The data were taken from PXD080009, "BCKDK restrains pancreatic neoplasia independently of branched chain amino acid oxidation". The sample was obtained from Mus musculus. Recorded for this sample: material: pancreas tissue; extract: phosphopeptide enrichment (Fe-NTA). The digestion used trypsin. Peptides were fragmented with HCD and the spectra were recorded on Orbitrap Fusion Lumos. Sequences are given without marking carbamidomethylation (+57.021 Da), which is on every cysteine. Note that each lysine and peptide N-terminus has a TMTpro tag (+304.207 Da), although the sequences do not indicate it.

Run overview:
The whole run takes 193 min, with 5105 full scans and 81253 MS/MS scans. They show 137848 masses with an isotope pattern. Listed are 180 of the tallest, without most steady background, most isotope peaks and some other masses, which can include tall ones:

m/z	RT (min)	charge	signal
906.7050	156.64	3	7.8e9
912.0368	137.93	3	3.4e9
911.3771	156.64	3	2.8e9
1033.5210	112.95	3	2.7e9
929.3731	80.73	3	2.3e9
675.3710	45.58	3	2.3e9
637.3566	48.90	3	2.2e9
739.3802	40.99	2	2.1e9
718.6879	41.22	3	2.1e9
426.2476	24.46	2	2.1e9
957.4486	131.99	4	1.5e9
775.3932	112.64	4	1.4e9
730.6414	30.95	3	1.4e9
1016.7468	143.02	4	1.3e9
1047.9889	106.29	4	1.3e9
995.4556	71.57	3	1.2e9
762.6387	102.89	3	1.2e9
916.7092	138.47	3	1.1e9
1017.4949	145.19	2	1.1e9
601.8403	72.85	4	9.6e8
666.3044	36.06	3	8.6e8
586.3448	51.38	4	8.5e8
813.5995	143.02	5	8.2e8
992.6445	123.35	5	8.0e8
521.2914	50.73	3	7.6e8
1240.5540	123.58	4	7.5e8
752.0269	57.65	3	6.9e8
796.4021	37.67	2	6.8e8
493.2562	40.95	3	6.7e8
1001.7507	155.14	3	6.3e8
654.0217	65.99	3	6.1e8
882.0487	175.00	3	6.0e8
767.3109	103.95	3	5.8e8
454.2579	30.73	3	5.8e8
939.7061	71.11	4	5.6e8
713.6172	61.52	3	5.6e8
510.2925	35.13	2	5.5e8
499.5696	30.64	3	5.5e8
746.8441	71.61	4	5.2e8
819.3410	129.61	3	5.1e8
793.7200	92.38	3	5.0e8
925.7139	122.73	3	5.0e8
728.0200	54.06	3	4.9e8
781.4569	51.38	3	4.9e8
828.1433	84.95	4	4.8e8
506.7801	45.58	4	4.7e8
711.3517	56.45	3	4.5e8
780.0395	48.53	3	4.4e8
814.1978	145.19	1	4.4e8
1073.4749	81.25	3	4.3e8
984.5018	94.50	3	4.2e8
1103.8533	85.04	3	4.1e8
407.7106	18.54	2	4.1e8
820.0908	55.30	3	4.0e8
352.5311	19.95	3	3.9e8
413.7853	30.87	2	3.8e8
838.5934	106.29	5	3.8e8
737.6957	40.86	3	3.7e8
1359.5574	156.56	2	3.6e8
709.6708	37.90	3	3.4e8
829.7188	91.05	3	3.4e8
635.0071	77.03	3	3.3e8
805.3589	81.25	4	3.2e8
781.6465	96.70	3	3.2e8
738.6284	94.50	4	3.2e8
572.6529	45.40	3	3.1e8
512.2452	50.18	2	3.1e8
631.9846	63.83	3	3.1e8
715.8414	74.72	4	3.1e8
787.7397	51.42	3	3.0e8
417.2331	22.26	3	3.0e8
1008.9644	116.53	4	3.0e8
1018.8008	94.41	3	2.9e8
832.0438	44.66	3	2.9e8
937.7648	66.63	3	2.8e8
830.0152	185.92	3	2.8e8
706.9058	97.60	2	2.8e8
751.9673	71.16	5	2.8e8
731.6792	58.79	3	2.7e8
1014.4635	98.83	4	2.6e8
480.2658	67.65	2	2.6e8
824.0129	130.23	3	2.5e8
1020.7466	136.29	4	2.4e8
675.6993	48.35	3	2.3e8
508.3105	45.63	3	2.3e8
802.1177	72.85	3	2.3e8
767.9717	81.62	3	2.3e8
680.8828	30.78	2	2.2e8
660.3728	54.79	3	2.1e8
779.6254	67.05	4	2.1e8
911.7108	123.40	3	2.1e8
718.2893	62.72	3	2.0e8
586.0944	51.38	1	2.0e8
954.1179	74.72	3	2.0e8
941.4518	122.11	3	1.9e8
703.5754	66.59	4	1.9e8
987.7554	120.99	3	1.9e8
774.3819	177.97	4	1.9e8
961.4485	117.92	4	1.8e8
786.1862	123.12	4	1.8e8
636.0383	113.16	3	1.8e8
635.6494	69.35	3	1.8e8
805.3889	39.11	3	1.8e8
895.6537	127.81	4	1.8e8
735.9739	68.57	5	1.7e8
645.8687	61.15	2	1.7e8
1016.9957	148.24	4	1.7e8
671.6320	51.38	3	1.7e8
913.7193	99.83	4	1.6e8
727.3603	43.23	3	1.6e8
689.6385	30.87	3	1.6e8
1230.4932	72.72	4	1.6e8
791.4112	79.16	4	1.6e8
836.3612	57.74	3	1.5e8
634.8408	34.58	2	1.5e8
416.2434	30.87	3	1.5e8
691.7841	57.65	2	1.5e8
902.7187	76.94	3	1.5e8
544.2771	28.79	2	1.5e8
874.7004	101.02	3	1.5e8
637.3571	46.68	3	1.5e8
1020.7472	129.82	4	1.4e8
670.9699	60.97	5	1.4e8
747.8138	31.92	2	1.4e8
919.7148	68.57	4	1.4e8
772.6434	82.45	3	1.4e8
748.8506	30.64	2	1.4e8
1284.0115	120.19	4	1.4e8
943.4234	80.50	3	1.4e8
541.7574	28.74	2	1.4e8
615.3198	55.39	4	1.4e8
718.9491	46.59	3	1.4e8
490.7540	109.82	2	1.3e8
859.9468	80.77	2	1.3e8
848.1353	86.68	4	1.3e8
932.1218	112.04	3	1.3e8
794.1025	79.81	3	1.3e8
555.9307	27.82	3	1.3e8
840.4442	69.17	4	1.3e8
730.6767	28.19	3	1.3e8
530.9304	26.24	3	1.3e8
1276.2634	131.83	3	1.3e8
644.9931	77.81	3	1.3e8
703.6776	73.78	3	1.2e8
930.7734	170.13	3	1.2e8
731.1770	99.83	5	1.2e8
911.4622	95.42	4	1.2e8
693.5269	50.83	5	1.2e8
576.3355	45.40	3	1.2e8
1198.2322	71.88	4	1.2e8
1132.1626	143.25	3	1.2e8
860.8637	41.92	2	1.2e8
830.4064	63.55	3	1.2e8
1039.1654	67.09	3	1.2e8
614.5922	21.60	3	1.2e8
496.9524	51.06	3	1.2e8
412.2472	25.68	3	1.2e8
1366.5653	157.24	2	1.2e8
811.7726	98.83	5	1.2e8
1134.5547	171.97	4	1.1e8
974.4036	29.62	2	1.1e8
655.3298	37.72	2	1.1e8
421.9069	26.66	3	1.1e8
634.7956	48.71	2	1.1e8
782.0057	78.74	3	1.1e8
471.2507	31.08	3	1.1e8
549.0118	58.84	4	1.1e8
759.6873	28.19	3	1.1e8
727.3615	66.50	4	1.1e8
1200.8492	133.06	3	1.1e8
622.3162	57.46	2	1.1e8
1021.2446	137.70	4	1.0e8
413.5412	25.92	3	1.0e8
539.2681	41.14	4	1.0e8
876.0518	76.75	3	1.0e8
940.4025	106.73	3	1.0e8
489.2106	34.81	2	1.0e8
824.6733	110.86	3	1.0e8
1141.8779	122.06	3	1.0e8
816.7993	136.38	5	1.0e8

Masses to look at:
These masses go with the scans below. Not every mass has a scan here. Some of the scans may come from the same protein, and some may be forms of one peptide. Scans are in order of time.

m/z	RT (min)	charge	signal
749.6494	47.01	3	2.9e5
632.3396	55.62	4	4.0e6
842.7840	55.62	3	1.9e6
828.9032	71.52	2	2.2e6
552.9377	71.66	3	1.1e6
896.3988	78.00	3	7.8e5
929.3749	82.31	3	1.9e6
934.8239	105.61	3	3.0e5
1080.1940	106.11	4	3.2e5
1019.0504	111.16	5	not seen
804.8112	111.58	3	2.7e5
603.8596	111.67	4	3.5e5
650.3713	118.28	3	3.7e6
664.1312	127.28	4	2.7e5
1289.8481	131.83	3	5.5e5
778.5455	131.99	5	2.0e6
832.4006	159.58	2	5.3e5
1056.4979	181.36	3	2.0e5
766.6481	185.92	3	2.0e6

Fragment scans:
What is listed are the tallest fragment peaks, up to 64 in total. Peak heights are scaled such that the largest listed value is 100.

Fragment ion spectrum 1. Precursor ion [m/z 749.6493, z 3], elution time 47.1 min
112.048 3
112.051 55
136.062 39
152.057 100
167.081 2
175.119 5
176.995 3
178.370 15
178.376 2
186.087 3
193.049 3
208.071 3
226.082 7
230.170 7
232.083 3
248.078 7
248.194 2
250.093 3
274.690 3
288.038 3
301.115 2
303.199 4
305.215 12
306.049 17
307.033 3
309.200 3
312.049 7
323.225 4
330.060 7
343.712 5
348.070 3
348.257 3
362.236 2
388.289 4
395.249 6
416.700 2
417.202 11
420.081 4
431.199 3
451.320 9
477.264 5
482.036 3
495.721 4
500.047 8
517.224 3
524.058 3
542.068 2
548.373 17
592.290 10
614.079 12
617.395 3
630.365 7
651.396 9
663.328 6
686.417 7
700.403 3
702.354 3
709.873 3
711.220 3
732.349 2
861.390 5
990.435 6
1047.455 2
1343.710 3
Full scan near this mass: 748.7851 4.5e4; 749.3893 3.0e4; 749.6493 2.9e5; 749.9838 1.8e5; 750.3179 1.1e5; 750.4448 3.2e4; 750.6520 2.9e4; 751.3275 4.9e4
Putative peptide: GDDAS[Phospho]EEGQN[Deamidated]GS[Phospho]SPK (prob. 0.80); alternatively GDDAS[Phospho]EEGQ[Deamidated]NGS[Phospho]SPK (prob. 0.05)
Protein: Alpha-adducin (Add1, Q9QYC0)
Peaks accounted for (top candidate):
274.690,y2^2
305.215,intact tag
309.200,y3-H2O^2
362.236,b1
451.320,y1
477.264,b2
548.373,y2
592.290,b3
617.395,y3-H2O
663.328,b4
732.349,b5-H3PO4
861.390,b6-H3PO4
990.435,b7-H3PO4
1047.455,b8-H3PO4

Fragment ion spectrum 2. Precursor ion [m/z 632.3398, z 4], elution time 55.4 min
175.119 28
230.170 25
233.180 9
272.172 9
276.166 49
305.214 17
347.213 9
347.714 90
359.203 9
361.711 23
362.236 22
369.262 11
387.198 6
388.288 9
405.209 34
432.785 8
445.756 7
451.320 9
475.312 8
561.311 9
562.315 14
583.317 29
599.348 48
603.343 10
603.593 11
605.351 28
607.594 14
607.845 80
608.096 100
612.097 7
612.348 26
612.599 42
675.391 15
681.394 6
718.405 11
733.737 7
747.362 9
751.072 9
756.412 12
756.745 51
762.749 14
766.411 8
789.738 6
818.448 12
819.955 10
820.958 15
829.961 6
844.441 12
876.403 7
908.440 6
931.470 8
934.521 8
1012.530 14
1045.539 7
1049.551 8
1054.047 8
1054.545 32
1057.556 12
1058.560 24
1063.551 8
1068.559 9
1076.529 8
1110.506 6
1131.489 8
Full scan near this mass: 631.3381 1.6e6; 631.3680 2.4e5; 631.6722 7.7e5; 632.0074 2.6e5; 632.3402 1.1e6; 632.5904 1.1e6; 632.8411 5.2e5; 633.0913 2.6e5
Putative peptide: KQKGS[Phospho]EENLDETR (prob. 0.99)
Protein: Alpha-adducin (Add1, Q9QYC0)
Peaks accounted for:
175.119,y1
276.166,y2
305.214,intact tag
369.262,b1^2
387.198,y3-H2O
405.209,y3
607.845,prec-H3PO4^4
608.096,prec-H3PO4^4 iso1
747.362,y6
876.403,y7
1131.489,y10-H3PO4

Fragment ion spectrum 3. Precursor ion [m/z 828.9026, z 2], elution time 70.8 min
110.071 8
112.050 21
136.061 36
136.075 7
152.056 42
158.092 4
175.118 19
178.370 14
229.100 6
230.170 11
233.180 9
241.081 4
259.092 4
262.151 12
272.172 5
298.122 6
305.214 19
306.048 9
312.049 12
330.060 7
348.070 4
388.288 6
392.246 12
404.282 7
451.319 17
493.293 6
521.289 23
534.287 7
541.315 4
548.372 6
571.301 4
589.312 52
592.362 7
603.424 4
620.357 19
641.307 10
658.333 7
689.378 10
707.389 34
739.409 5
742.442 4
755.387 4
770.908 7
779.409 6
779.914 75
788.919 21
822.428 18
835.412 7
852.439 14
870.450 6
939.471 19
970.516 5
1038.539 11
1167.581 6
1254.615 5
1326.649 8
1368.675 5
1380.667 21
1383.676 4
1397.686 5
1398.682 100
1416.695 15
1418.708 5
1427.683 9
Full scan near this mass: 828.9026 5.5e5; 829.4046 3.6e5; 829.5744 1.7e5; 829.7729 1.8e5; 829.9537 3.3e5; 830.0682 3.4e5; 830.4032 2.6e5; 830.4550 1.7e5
Putative peptide: SEVSPPS[Phospho]PMVSR (prob. 0.99)
Protein: Gag-Pol polyprotein (gag-pro-pol, G4V4Z1)
Peaks accounted for:
158.092,y1-NH3
175.118,y1
262.151,y2
305.214,intact tag
392.246,b1
493.293,a2
521.289,b2
571.301,y5-H2O
589.312,y5
592.362,a3
620.357,b3
658.333,y6-H3PO4
689.378,b4-H2O
707.389,b4
755.387,y7-H3PO4
779.914,prec-H3PO4^2
852.439,y8-H3PO4
939.471,y9-H3PO4
970.516,b7-H3PO4
1038.539,y10-H3PO4
1167.581,y11-H3PO4

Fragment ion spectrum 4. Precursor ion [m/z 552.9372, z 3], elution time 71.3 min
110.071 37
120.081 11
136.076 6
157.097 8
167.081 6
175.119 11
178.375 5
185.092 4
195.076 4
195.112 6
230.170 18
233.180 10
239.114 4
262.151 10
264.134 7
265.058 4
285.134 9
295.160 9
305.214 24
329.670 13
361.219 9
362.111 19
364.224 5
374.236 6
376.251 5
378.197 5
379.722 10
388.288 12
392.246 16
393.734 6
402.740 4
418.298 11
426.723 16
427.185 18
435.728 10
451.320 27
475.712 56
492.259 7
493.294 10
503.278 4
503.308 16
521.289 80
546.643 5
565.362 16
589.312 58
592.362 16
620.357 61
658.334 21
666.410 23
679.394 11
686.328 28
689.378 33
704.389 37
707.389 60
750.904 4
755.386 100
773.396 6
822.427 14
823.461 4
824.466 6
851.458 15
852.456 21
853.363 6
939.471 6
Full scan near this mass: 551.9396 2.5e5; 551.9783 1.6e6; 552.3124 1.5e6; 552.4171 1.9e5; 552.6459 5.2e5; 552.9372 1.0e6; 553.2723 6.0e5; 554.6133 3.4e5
Same neutral mass as scan 3, in a different charge state. Shared peaks include scan 3's b1, b2, b3, b4, y1, y2 and y5.
Putative peptide: SEVSPPS[Phospho]PMVSR (prob. 0.99)
Protein: Gag-Pol polyprotein (gag-pro-pol, G4V4Z1)
Peaks accounted for:
157.097,int. SP-CO
167.081,int. SP-H2O
175.119,y1
185.092,int. SP
195.112,int. PP
262.151,y2
265.058,int. PS[Phospho]
295.160,y5^2
305.214,intact tag
329.670,y6-H3PO4^2
361.219,y3
362.111,int. PPS[Phospho]
378.197,y7-H3PO4^2
392.246,b1
426.723,y8-H3PO4^2
427.185,y7^2
475.712,y8^2
492.259,y4
493.294,a2
503.278,b2-H2O
521.289,b2
589.312,y5
592.362,a3
620.357,b3
658.334,y6-H3PO4
679.394,a4
689.378,b4-H2O
707.389,b4
755.386,y7-H3PO4
853.363,y7
939.471,y9-H3PO4

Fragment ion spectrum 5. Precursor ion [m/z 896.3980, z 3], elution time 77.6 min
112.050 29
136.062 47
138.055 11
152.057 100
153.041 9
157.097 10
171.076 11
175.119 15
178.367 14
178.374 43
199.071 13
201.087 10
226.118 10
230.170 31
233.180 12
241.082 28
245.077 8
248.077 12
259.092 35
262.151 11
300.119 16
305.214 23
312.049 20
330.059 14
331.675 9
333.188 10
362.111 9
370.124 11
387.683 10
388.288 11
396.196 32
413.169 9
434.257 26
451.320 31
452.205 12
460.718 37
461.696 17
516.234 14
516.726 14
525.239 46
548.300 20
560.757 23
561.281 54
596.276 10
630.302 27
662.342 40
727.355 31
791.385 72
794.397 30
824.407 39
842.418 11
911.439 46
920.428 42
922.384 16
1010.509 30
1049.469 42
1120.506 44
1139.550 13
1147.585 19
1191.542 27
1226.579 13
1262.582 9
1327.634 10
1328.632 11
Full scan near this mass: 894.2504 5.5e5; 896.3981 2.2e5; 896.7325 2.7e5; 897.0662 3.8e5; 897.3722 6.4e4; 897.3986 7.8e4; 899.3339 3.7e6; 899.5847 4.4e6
Putative peptide: ENNEEEAAATSEVSPPS[Phospho]PMASR (prob. 0.99)
Protein: a variant or close relative of Gag-Pol polyprotein (gag-pro-pol, G4V4Z1)
Peaks accounted for:
175.119,y1
201.087,int. EA
241.082,int. EE-H2O
259.092,int. EE
262.151,y2
305.214,intact tag
333.188,y3
362.111,int. PPS[Phospho]
413.169,y7^2
434.257,b1
461.696,y8^2
548.300,b2
561.281,y5
630.302,y6-H3PO4
662.342,b3
727.355,y7-H3PO4
791.385,b4
824.407,y8-H3PO4
911.439,y9-H3PO4
920.428,b5
922.384,y8
1010.509,y10-H3PO4
1049.469,b6
1120.506,b7
1139.550,y11-H3PO4
1191.542,b8
1226.579,y12-H3PO4
1262.582,b9
1327.634,y13-H3PO4
1328.632,y13-H3PO4 iso1

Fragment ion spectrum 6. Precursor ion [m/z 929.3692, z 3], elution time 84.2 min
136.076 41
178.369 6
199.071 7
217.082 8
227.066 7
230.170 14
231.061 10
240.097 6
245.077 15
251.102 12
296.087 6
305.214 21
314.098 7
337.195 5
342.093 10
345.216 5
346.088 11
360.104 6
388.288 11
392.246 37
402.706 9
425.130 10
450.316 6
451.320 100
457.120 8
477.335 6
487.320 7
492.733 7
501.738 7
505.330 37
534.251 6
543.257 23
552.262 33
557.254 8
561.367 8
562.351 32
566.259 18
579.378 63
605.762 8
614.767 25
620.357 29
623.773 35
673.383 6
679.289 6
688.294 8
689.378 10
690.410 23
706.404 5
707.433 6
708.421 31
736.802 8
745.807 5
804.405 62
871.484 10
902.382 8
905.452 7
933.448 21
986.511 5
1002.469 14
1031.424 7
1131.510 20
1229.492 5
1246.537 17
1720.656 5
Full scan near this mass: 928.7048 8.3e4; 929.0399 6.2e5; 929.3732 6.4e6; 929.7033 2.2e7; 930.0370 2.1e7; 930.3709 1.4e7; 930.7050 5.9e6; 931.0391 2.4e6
Putative peptide: SLDDS[Phospho]EEEDDEDSGHSS[Phospho]RRR selected as M+1 (prob. 0.30); alternatively SLDDS[Phospho]EEEDDEDSGHS[Phospho]SRRR selected as M+1 (prob. 0.20); alternatively SLDDS[Phospho]EEEDDEDS[Phospho]GHSSRRR selected as M+1 (prob. 0.20); alternatively SLDS[Phospho]DEEEDDEDS[Phospho]GHSSRRR selected as M+1 (prob. 0.05)
Protein: Polycystin-2 (Pkd2, O35245), if the peptide is right
Peaks accounted for (top candidate):
305.214,intact tag
342.093,int. EDD-H2O
360.104,int. EDD
392.246,b1
477.335,a2
487.320,y3
505.330,b2
620.357,b3
804.405,b5-H3PO4
902.382,b5
933.448,b6-H3PO4
1031.424,b6

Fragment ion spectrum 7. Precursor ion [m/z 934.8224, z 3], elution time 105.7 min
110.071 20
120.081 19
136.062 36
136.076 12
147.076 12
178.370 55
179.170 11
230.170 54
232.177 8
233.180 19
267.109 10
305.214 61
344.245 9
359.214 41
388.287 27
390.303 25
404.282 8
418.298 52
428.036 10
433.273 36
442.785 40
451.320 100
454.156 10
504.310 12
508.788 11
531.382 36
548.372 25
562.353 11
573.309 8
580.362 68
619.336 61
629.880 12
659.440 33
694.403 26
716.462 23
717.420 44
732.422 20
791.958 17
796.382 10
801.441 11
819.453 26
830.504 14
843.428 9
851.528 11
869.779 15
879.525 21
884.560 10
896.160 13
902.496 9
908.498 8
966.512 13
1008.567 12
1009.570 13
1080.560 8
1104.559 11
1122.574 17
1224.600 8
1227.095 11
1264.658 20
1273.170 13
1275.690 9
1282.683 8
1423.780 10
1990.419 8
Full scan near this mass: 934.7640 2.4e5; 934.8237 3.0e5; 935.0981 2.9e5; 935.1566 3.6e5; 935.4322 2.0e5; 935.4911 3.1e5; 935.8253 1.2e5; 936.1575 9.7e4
Putative peptide: QADLSFSS[Phospho]PVEMKNEK (prob. 0.70); alternatively QADLSFS[Phospho]SPVEMKNEK (prob. 0.30)
Protein: Heterogeneous nuclear ribonucleoproteins C1/C2 (Hnrnpc, Q9Z204)
Peaks accounted for (top candidate):
120.081,immonium F
305.214,intact tag
433.273,b1
451.320,y1
504.310,b2
562.353,y2-H2O
580.362,y2
619.336,b3
694.403,y3
732.422,b4
791.958,y8^2
801.441,b5-H2O
819.453,b5
966.512,b6
1122.574,b8-H3PO4

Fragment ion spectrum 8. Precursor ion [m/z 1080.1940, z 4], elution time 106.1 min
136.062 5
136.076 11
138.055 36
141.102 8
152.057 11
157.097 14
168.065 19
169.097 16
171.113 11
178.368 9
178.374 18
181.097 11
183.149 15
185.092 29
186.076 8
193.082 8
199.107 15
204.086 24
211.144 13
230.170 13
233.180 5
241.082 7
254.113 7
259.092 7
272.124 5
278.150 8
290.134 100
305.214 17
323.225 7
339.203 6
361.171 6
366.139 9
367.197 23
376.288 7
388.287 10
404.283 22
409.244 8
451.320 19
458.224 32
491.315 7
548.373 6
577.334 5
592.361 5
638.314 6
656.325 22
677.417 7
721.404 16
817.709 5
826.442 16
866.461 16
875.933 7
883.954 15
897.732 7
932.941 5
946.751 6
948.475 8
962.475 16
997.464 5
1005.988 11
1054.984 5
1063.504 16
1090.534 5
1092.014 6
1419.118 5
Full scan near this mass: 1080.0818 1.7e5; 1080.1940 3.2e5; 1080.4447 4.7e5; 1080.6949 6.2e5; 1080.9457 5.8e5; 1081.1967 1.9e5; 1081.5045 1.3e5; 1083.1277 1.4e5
Putative peptide: VSTEGS[Phospho]DQEKDEDDGS[Phospho]ESEEEYS[Phospho]APLPTPAPSS (prob. 0.25); alternatively VSTEGS[Phospho]DQEKDEDDGS[Phospho]ES[Phospho]EEEYSAPLPTPAPSS (prob. 0.25); alternatively VSTEGS[Phospho]DQEKDEDDGSES[Phospho]EEEYS[Phospho]APLPTPAPSS (prob. 0.20); alternatively VSTEGS[Phospho]DQEKDEDDGS[Phospho]ESEEEY[Phospho]SAPLPTPAPSS (prob. 0.05)
Protein: Peptidyl-glycine alpha-amidating monooxygenase (Pam, P97467)
Peaks accounted for (top candidate):
136.076,immonium Y
141.102,int. AP-CO
157.097,int. PS-CO
169.097,int. AP
171.113,int. PT-CO
181.097,int. PT-H2O
183.149,int. PL-CO
185.092,int. PS
193.082,y2
199.107,int. PT
211.144,int. PL
241.082,int. EE-H2O
259.092,int. EE
272.124,y3-H2O
290.134,y3
305.214,intact tag
361.171,y4
367.197,int. PTPA
376.288,a1
404.283,b1
409.244,int. PLPT
458.224,y5
491.315,b2
577.334,int. PLPTPA
592.361,b3
638.314,y7-H2O
656.325,y7
721.404,b4
826.442,b10-H3PO4^2
866.461,y9
883.954,b11-H3PO4^2
932.941,b11^2
948.475,b12-H3PO4^2
962.475,b7-H3PO4
997.464,b12^2
1005.988,b13-H3PO4^2
1054.984,b13^2
1063.504,b14-H3PO4^2
1090.534,b8-H3PO4
1092.014,b15-H3PO4^2

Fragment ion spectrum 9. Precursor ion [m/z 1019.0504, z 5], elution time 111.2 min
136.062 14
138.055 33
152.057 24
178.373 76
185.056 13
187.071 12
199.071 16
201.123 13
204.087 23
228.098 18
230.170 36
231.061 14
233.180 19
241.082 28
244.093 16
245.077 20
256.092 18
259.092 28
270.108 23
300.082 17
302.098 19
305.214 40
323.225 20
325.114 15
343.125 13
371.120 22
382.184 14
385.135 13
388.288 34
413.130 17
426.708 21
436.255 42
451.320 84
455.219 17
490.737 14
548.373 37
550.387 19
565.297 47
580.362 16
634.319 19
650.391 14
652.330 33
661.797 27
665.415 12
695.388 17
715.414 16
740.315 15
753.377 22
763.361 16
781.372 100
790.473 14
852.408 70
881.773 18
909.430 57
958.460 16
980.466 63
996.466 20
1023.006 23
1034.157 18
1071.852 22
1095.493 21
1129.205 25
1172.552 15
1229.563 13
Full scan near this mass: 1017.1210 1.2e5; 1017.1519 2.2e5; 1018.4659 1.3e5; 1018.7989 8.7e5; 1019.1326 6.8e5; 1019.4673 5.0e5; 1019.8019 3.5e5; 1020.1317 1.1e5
Putative peptide: MESEAGADDS[Phospho]AEEGDLLDDDDNEDRGDDQLELKDDEK (prob. 0.90)
Protein: Heterogeneous nuclear ribonucleoproteins C1/C2 (Hnrnpc, Q9Z204)
Peaks accounted for:
187.071,int. AD
231.061,int. DD
241.082,int. EE-H2O
244.093,int. NE
245.077,int. ED
259.092,int. EE
302.098,int. ADD
305.214,intact tag
436.255,b1
451.320,y1
565.297,b2
580.362,y2
634.319,b3-H2O
652.330,b3
695.388,y3
753.377,a4
763.361,b4-H2O
781.372,b4
852.408,b5
909.430,b6
980.466,b7
996.466,y20^3
1034.157,y21^3
1071.852,y22^3
1095.493,b8
1129.205,y24^3

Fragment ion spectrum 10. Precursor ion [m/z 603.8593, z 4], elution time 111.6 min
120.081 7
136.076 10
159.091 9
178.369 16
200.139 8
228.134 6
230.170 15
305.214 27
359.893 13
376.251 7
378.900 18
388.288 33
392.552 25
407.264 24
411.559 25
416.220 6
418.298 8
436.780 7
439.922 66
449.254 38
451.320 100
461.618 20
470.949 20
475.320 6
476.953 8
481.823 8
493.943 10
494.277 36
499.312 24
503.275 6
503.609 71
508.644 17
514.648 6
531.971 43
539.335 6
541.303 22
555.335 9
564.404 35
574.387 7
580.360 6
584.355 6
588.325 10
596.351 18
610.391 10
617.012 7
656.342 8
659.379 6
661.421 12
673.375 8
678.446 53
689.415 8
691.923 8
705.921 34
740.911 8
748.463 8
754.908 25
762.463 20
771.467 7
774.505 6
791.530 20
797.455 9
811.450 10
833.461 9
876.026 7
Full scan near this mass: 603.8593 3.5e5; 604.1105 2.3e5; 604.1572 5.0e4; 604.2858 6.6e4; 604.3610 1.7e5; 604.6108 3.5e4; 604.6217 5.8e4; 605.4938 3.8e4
Putative peptide: RKS[Phospho]DGIYIINLK (prob. 0.99)
Protein: Small ribosomal subunit protein uS2 (Rpsa, P14206)
Peaks accounted for:
136.076,immonium Y
200.139,int. IN-CO
228.134,int. IN
305.214,intact tag
392.552,b4^3
411.559,b5^3
449.254,b6^3
451.320,y1
481.823,b3-H3PO4^2
503.609,b7^3
539.335,b4-H3PO4^2
541.303,b8^3
564.404,y2
588.325,b4^2
617.012,b10^3
661.421,y3-NH3
673.375,b6^2
678.446,y3
705.921,b7-H3PO4^2
754.908,b7^2
762.463,b8-H3PO4^2
774.505,y4-NH3
791.530,y4
811.450,b8^2
876.026,b10-H3PO4^2

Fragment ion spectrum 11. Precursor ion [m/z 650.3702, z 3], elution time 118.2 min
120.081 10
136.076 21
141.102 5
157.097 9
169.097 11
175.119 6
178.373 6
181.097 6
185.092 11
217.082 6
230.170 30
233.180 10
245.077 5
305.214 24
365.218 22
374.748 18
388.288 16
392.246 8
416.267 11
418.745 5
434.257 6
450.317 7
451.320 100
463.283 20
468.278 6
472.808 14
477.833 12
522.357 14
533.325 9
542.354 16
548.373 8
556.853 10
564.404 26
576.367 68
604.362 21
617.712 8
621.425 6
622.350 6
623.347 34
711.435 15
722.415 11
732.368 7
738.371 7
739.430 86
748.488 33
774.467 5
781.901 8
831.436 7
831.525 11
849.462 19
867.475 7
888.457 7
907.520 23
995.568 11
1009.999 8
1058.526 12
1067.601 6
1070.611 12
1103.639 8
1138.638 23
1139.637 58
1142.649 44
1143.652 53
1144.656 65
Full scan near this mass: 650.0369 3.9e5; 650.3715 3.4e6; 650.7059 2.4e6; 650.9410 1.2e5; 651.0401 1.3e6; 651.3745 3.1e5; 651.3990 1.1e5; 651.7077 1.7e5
Putative peptide: SALYPALT[Phospho]PSIK (prob. 0.99)
Protein: Gag-Pol polyprotein (gag-pro-pol, G4V4Z1)
Peaks accounted for:
136.076,immonium Y
141.102,int. PA-CO
157.097,int. PS-CO
169.097,int. PA
185.092,int. PS
305.214,intact tag
374.748,y4^2
392.246,b1
416.267,y5-H3PO4^2
451.320,y1
463.283,b2
472.808,y6-H3PO4^2
548.373,a3
556.853,y8-H3PO4^2
564.404,y2
576.367,b3
617.712,prec-H3PO4^3
711.435,a4
739.430,b4
748.488,y4
831.525,y5-H3PO4
907.520,b6
1103.639,b8-H3PO4

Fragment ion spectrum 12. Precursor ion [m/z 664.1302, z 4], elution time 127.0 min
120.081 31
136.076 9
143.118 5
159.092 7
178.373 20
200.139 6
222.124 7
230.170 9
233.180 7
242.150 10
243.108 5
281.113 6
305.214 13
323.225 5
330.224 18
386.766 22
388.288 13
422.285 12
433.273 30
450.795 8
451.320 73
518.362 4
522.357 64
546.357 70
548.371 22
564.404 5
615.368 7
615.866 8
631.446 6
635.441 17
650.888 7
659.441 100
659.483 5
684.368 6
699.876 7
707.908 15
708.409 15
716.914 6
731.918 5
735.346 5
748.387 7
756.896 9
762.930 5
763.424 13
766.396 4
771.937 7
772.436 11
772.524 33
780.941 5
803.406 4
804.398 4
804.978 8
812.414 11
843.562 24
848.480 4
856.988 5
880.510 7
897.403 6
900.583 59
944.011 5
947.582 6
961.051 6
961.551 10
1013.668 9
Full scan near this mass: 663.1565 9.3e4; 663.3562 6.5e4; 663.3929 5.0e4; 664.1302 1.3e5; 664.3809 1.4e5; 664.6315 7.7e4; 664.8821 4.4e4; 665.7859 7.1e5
Putative peptide: QLLLAGLQNAGRS[Phospho]PTNLAK (prob. 0.98)
Protein: Gag-Pol polyprotein (gag-pro-pol, G4V4Z1)
Peaks accounted for:
242.150,int. LQ
243.108,int. QN
305.214,intact tag
433.273,b1
451.320,y1
518.362,a2
522.357,y2
546.357,b2
615.368,y9-H3PO4^2
615.866,y9-H3PO4^2 iso1
631.446,a3
635.441,y3
650.888,y10-H3PO4^2
659.441,b3
699.876,y10^2
707.908,y11-H3PO4^2
708.409,y11-H3PO4^2 iso1
748.387,y11-NH3^2
756.896,y11^2
771.937,y12-H3PO4^2
772.436,y12-H3PO4^2 iso1
772.524,b4
804.978,b13-H3PO4^2
812.414,y12-NH3^2
843.562,b5
856.988,y14-H3PO4^2
900.583,b6
944.011,b15-H2O^2
947.582,y6
961.051,b16-H3PO4^2
961.551,b16-H3PO4^2 iso1
1013.668,b7

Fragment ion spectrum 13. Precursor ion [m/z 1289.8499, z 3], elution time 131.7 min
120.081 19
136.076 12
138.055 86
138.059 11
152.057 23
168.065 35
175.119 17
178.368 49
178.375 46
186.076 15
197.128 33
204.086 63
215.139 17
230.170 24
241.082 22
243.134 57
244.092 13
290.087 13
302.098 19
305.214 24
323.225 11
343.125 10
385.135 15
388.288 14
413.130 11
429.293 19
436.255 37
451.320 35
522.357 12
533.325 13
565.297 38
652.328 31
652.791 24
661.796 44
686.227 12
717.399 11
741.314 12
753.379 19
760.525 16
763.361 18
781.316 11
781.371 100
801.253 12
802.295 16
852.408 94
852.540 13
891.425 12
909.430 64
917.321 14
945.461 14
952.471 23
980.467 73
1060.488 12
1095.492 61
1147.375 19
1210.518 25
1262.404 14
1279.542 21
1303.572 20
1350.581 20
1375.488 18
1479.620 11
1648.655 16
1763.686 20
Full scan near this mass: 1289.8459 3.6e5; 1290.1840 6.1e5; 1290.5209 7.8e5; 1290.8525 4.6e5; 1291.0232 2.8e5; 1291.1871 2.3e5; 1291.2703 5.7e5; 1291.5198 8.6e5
Compared with scan 9, the neutral mass is about 1223.69 Da lighter. Recurring here: that scan's b1, b2, b3, b4, b5, b6, b7 and b8.
Putative peptide: MESEAGADDS[Phospho]AEEGDLLDDDDNEDRGDDQLEL (prob. 0.99)
Protein: Heterogeneous nuclear ribonucleoproteins C1/C2 (Hnrnpc, Q9Z204)
Peaks accounted for:
243.134,y2-H2O
244.092,int. NE
302.098,int. ADD
305.214,intact tag
436.255,b1
565.297,b2
652.328,b3
753.379,a4
763.361,b4-H2O
781.371,b4
852.408,b5
891.425,b6-H2O
909.430,b6
945.461,y8
952.471,a7
980.467,b7
1060.488,y9
1095.492,b8
1210.518,b9
1279.542,b10-H3PO4
1303.572,y11
1350.581,b11-H3PO4
1479.620,b12-H3PO4
1648.655,y14

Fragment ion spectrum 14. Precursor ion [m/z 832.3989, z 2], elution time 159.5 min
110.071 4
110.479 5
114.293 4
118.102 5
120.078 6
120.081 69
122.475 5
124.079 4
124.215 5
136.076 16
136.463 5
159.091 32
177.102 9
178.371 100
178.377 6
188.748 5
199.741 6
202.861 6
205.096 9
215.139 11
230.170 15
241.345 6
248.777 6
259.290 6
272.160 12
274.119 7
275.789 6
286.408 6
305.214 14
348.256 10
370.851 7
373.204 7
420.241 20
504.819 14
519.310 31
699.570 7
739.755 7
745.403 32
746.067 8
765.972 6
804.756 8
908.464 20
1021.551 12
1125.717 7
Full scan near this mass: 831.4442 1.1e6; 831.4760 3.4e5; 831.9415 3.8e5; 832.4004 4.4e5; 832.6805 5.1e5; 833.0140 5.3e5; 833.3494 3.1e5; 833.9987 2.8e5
Putative peptide: DVPEYLWS[Phospho]GTL (prob. 0.50); alternatively DVPEYLWSGT[Phospho]L (prob. 0.45)
Protein: Isoform 2 of MARVEL domain-containing protein 3 (Marveld3, Q9D956-2) (or a close relative)
Peaks accounted for (top candidate):
136.076,immonium Y
159.091,immonium W
215.139,y2-H2O
272.160,y3-H2O
305.214,intact tag
420.241,b1
519.310,b2
745.403,b4
908.464,b5
1021.551,b6

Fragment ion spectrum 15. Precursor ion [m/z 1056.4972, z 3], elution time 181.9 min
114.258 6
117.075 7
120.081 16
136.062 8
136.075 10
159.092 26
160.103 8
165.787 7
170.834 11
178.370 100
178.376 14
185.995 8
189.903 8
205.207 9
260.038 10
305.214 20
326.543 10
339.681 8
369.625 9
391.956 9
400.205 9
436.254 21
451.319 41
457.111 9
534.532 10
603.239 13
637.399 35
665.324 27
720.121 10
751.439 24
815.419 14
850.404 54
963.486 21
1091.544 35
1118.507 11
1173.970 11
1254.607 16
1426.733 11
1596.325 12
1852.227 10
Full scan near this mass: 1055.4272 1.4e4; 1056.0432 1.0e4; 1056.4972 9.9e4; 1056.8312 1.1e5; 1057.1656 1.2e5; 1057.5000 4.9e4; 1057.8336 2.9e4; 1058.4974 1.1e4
Putative peptide: MGGDGQLQYWPFS[Phospho]SSDLYNWK (prob. 0.30); alternatively MGGDGQLQYWPFSSS[Phospho]DLYNWK (prob. 0.30); alternatively MGGDGQLQYWPFSS[Phospho]SDLYNWK (prob. 0.30); alternatively MGGDGQLQYWPFSSSDLY[Phospho]NWK (prob. 0.05)
Protein: Gag-Pol polyprotein (gag-pro-pol, G4V4Z1)
Peaks accounted for (top candidate):
120.081,immonium F
136.075,immonium Y
159.092,immonium W
305.214,intact tag
436.254,b1
451.319,y1
637.399,y2
665.324,b4
751.439,y3
815.419,y11-H3PO4^2
850.404,b6
963.486,b7
1091.544,b8
1254.607,b9

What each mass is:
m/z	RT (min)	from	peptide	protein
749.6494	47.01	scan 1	GDDAS[Phospho]EEGQN[Deamidated]GS[Phospho]SPK (uncertain)	Add1
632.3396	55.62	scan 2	KQKGS[Phospho]EENLDETR	Add1
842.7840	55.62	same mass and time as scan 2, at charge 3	KQKGS[Phospho]EENLDETR	Add1
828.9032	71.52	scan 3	SEVSPPS[Phospho]PMVSR	gag-pro-pol
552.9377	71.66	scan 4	SEVSPPS[Phospho]PMVSR	gag-pro-pol
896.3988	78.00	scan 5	ENNEEEAAATSEVSPPS[Phospho]PMASR	a variant or close relative of gag-pro-pol
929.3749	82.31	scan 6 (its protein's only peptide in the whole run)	SLDDS[Phospho]EEEDDEDSGHSS[Phospho]RRR selected as M+1 (only a guess)	Pkd2, if the peptide is right (rests on one peptide)
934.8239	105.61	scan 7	QADLSFSS[Phospho]PVEMKNEK (site uncertain)	Hnrnpc
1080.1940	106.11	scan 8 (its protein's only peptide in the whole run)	VSTEGS[Phospho]DQEKDEDDGS[Phospho]ESEEEYS[Phospho]APLPTPAPSS (site uncertain)	Pam (rests on one peptide)
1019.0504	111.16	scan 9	MESEAGADDS[Phospho]AEEGDLLDDDDNEDRGDDQLELKDDEK	Hnrnpc
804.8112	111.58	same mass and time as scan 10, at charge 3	RKS[Phospho]DGIYIINLK	Rpsa
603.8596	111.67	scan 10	RKS[Phospho]DGIYIINLK	Rpsa
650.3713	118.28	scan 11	SALYPALT[Phospho]PSIK	gag-pro-pol
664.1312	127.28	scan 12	QLLLAGLQNAGRS[Phospho]PTNLAK	gag-pro-pol
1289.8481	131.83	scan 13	MESEAGADDS[Phospho]AEEGDLLDDDDNEDRGDDQLEL	Hnrnpc
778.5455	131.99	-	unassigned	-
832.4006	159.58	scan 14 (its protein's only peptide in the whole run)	DVPEYLWS[Phospho]GTL (site uncertain)	Marveld3 (or a close relative) (rests on one peptide)
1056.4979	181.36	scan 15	MGGDGQLQYWPFS[Phospho]SSDLYNWK (site uncertain)	gag-pro-pol
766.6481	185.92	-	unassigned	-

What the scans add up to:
- Scans 1 and 2: 2 peptides of Alpha-adducin (Add1, Q9QYC0). These scans cover residues 453-467 and 582-594 of its 735 residues.
- Scans 3, 4, 5, 11, 12 and 15: 5 peptides of Gag-Pol polyprotein (gag-pro-pol, G4V4Z1) or of its close relatives.
- Scans 7, 9 and 13: 3 peptides of Heterogeneous nuclear ribonucleoproteins C1/C2 (Hnrnpc, Q9Z204). These scans cover residues 225-240 and 259-295 of its 313 residues.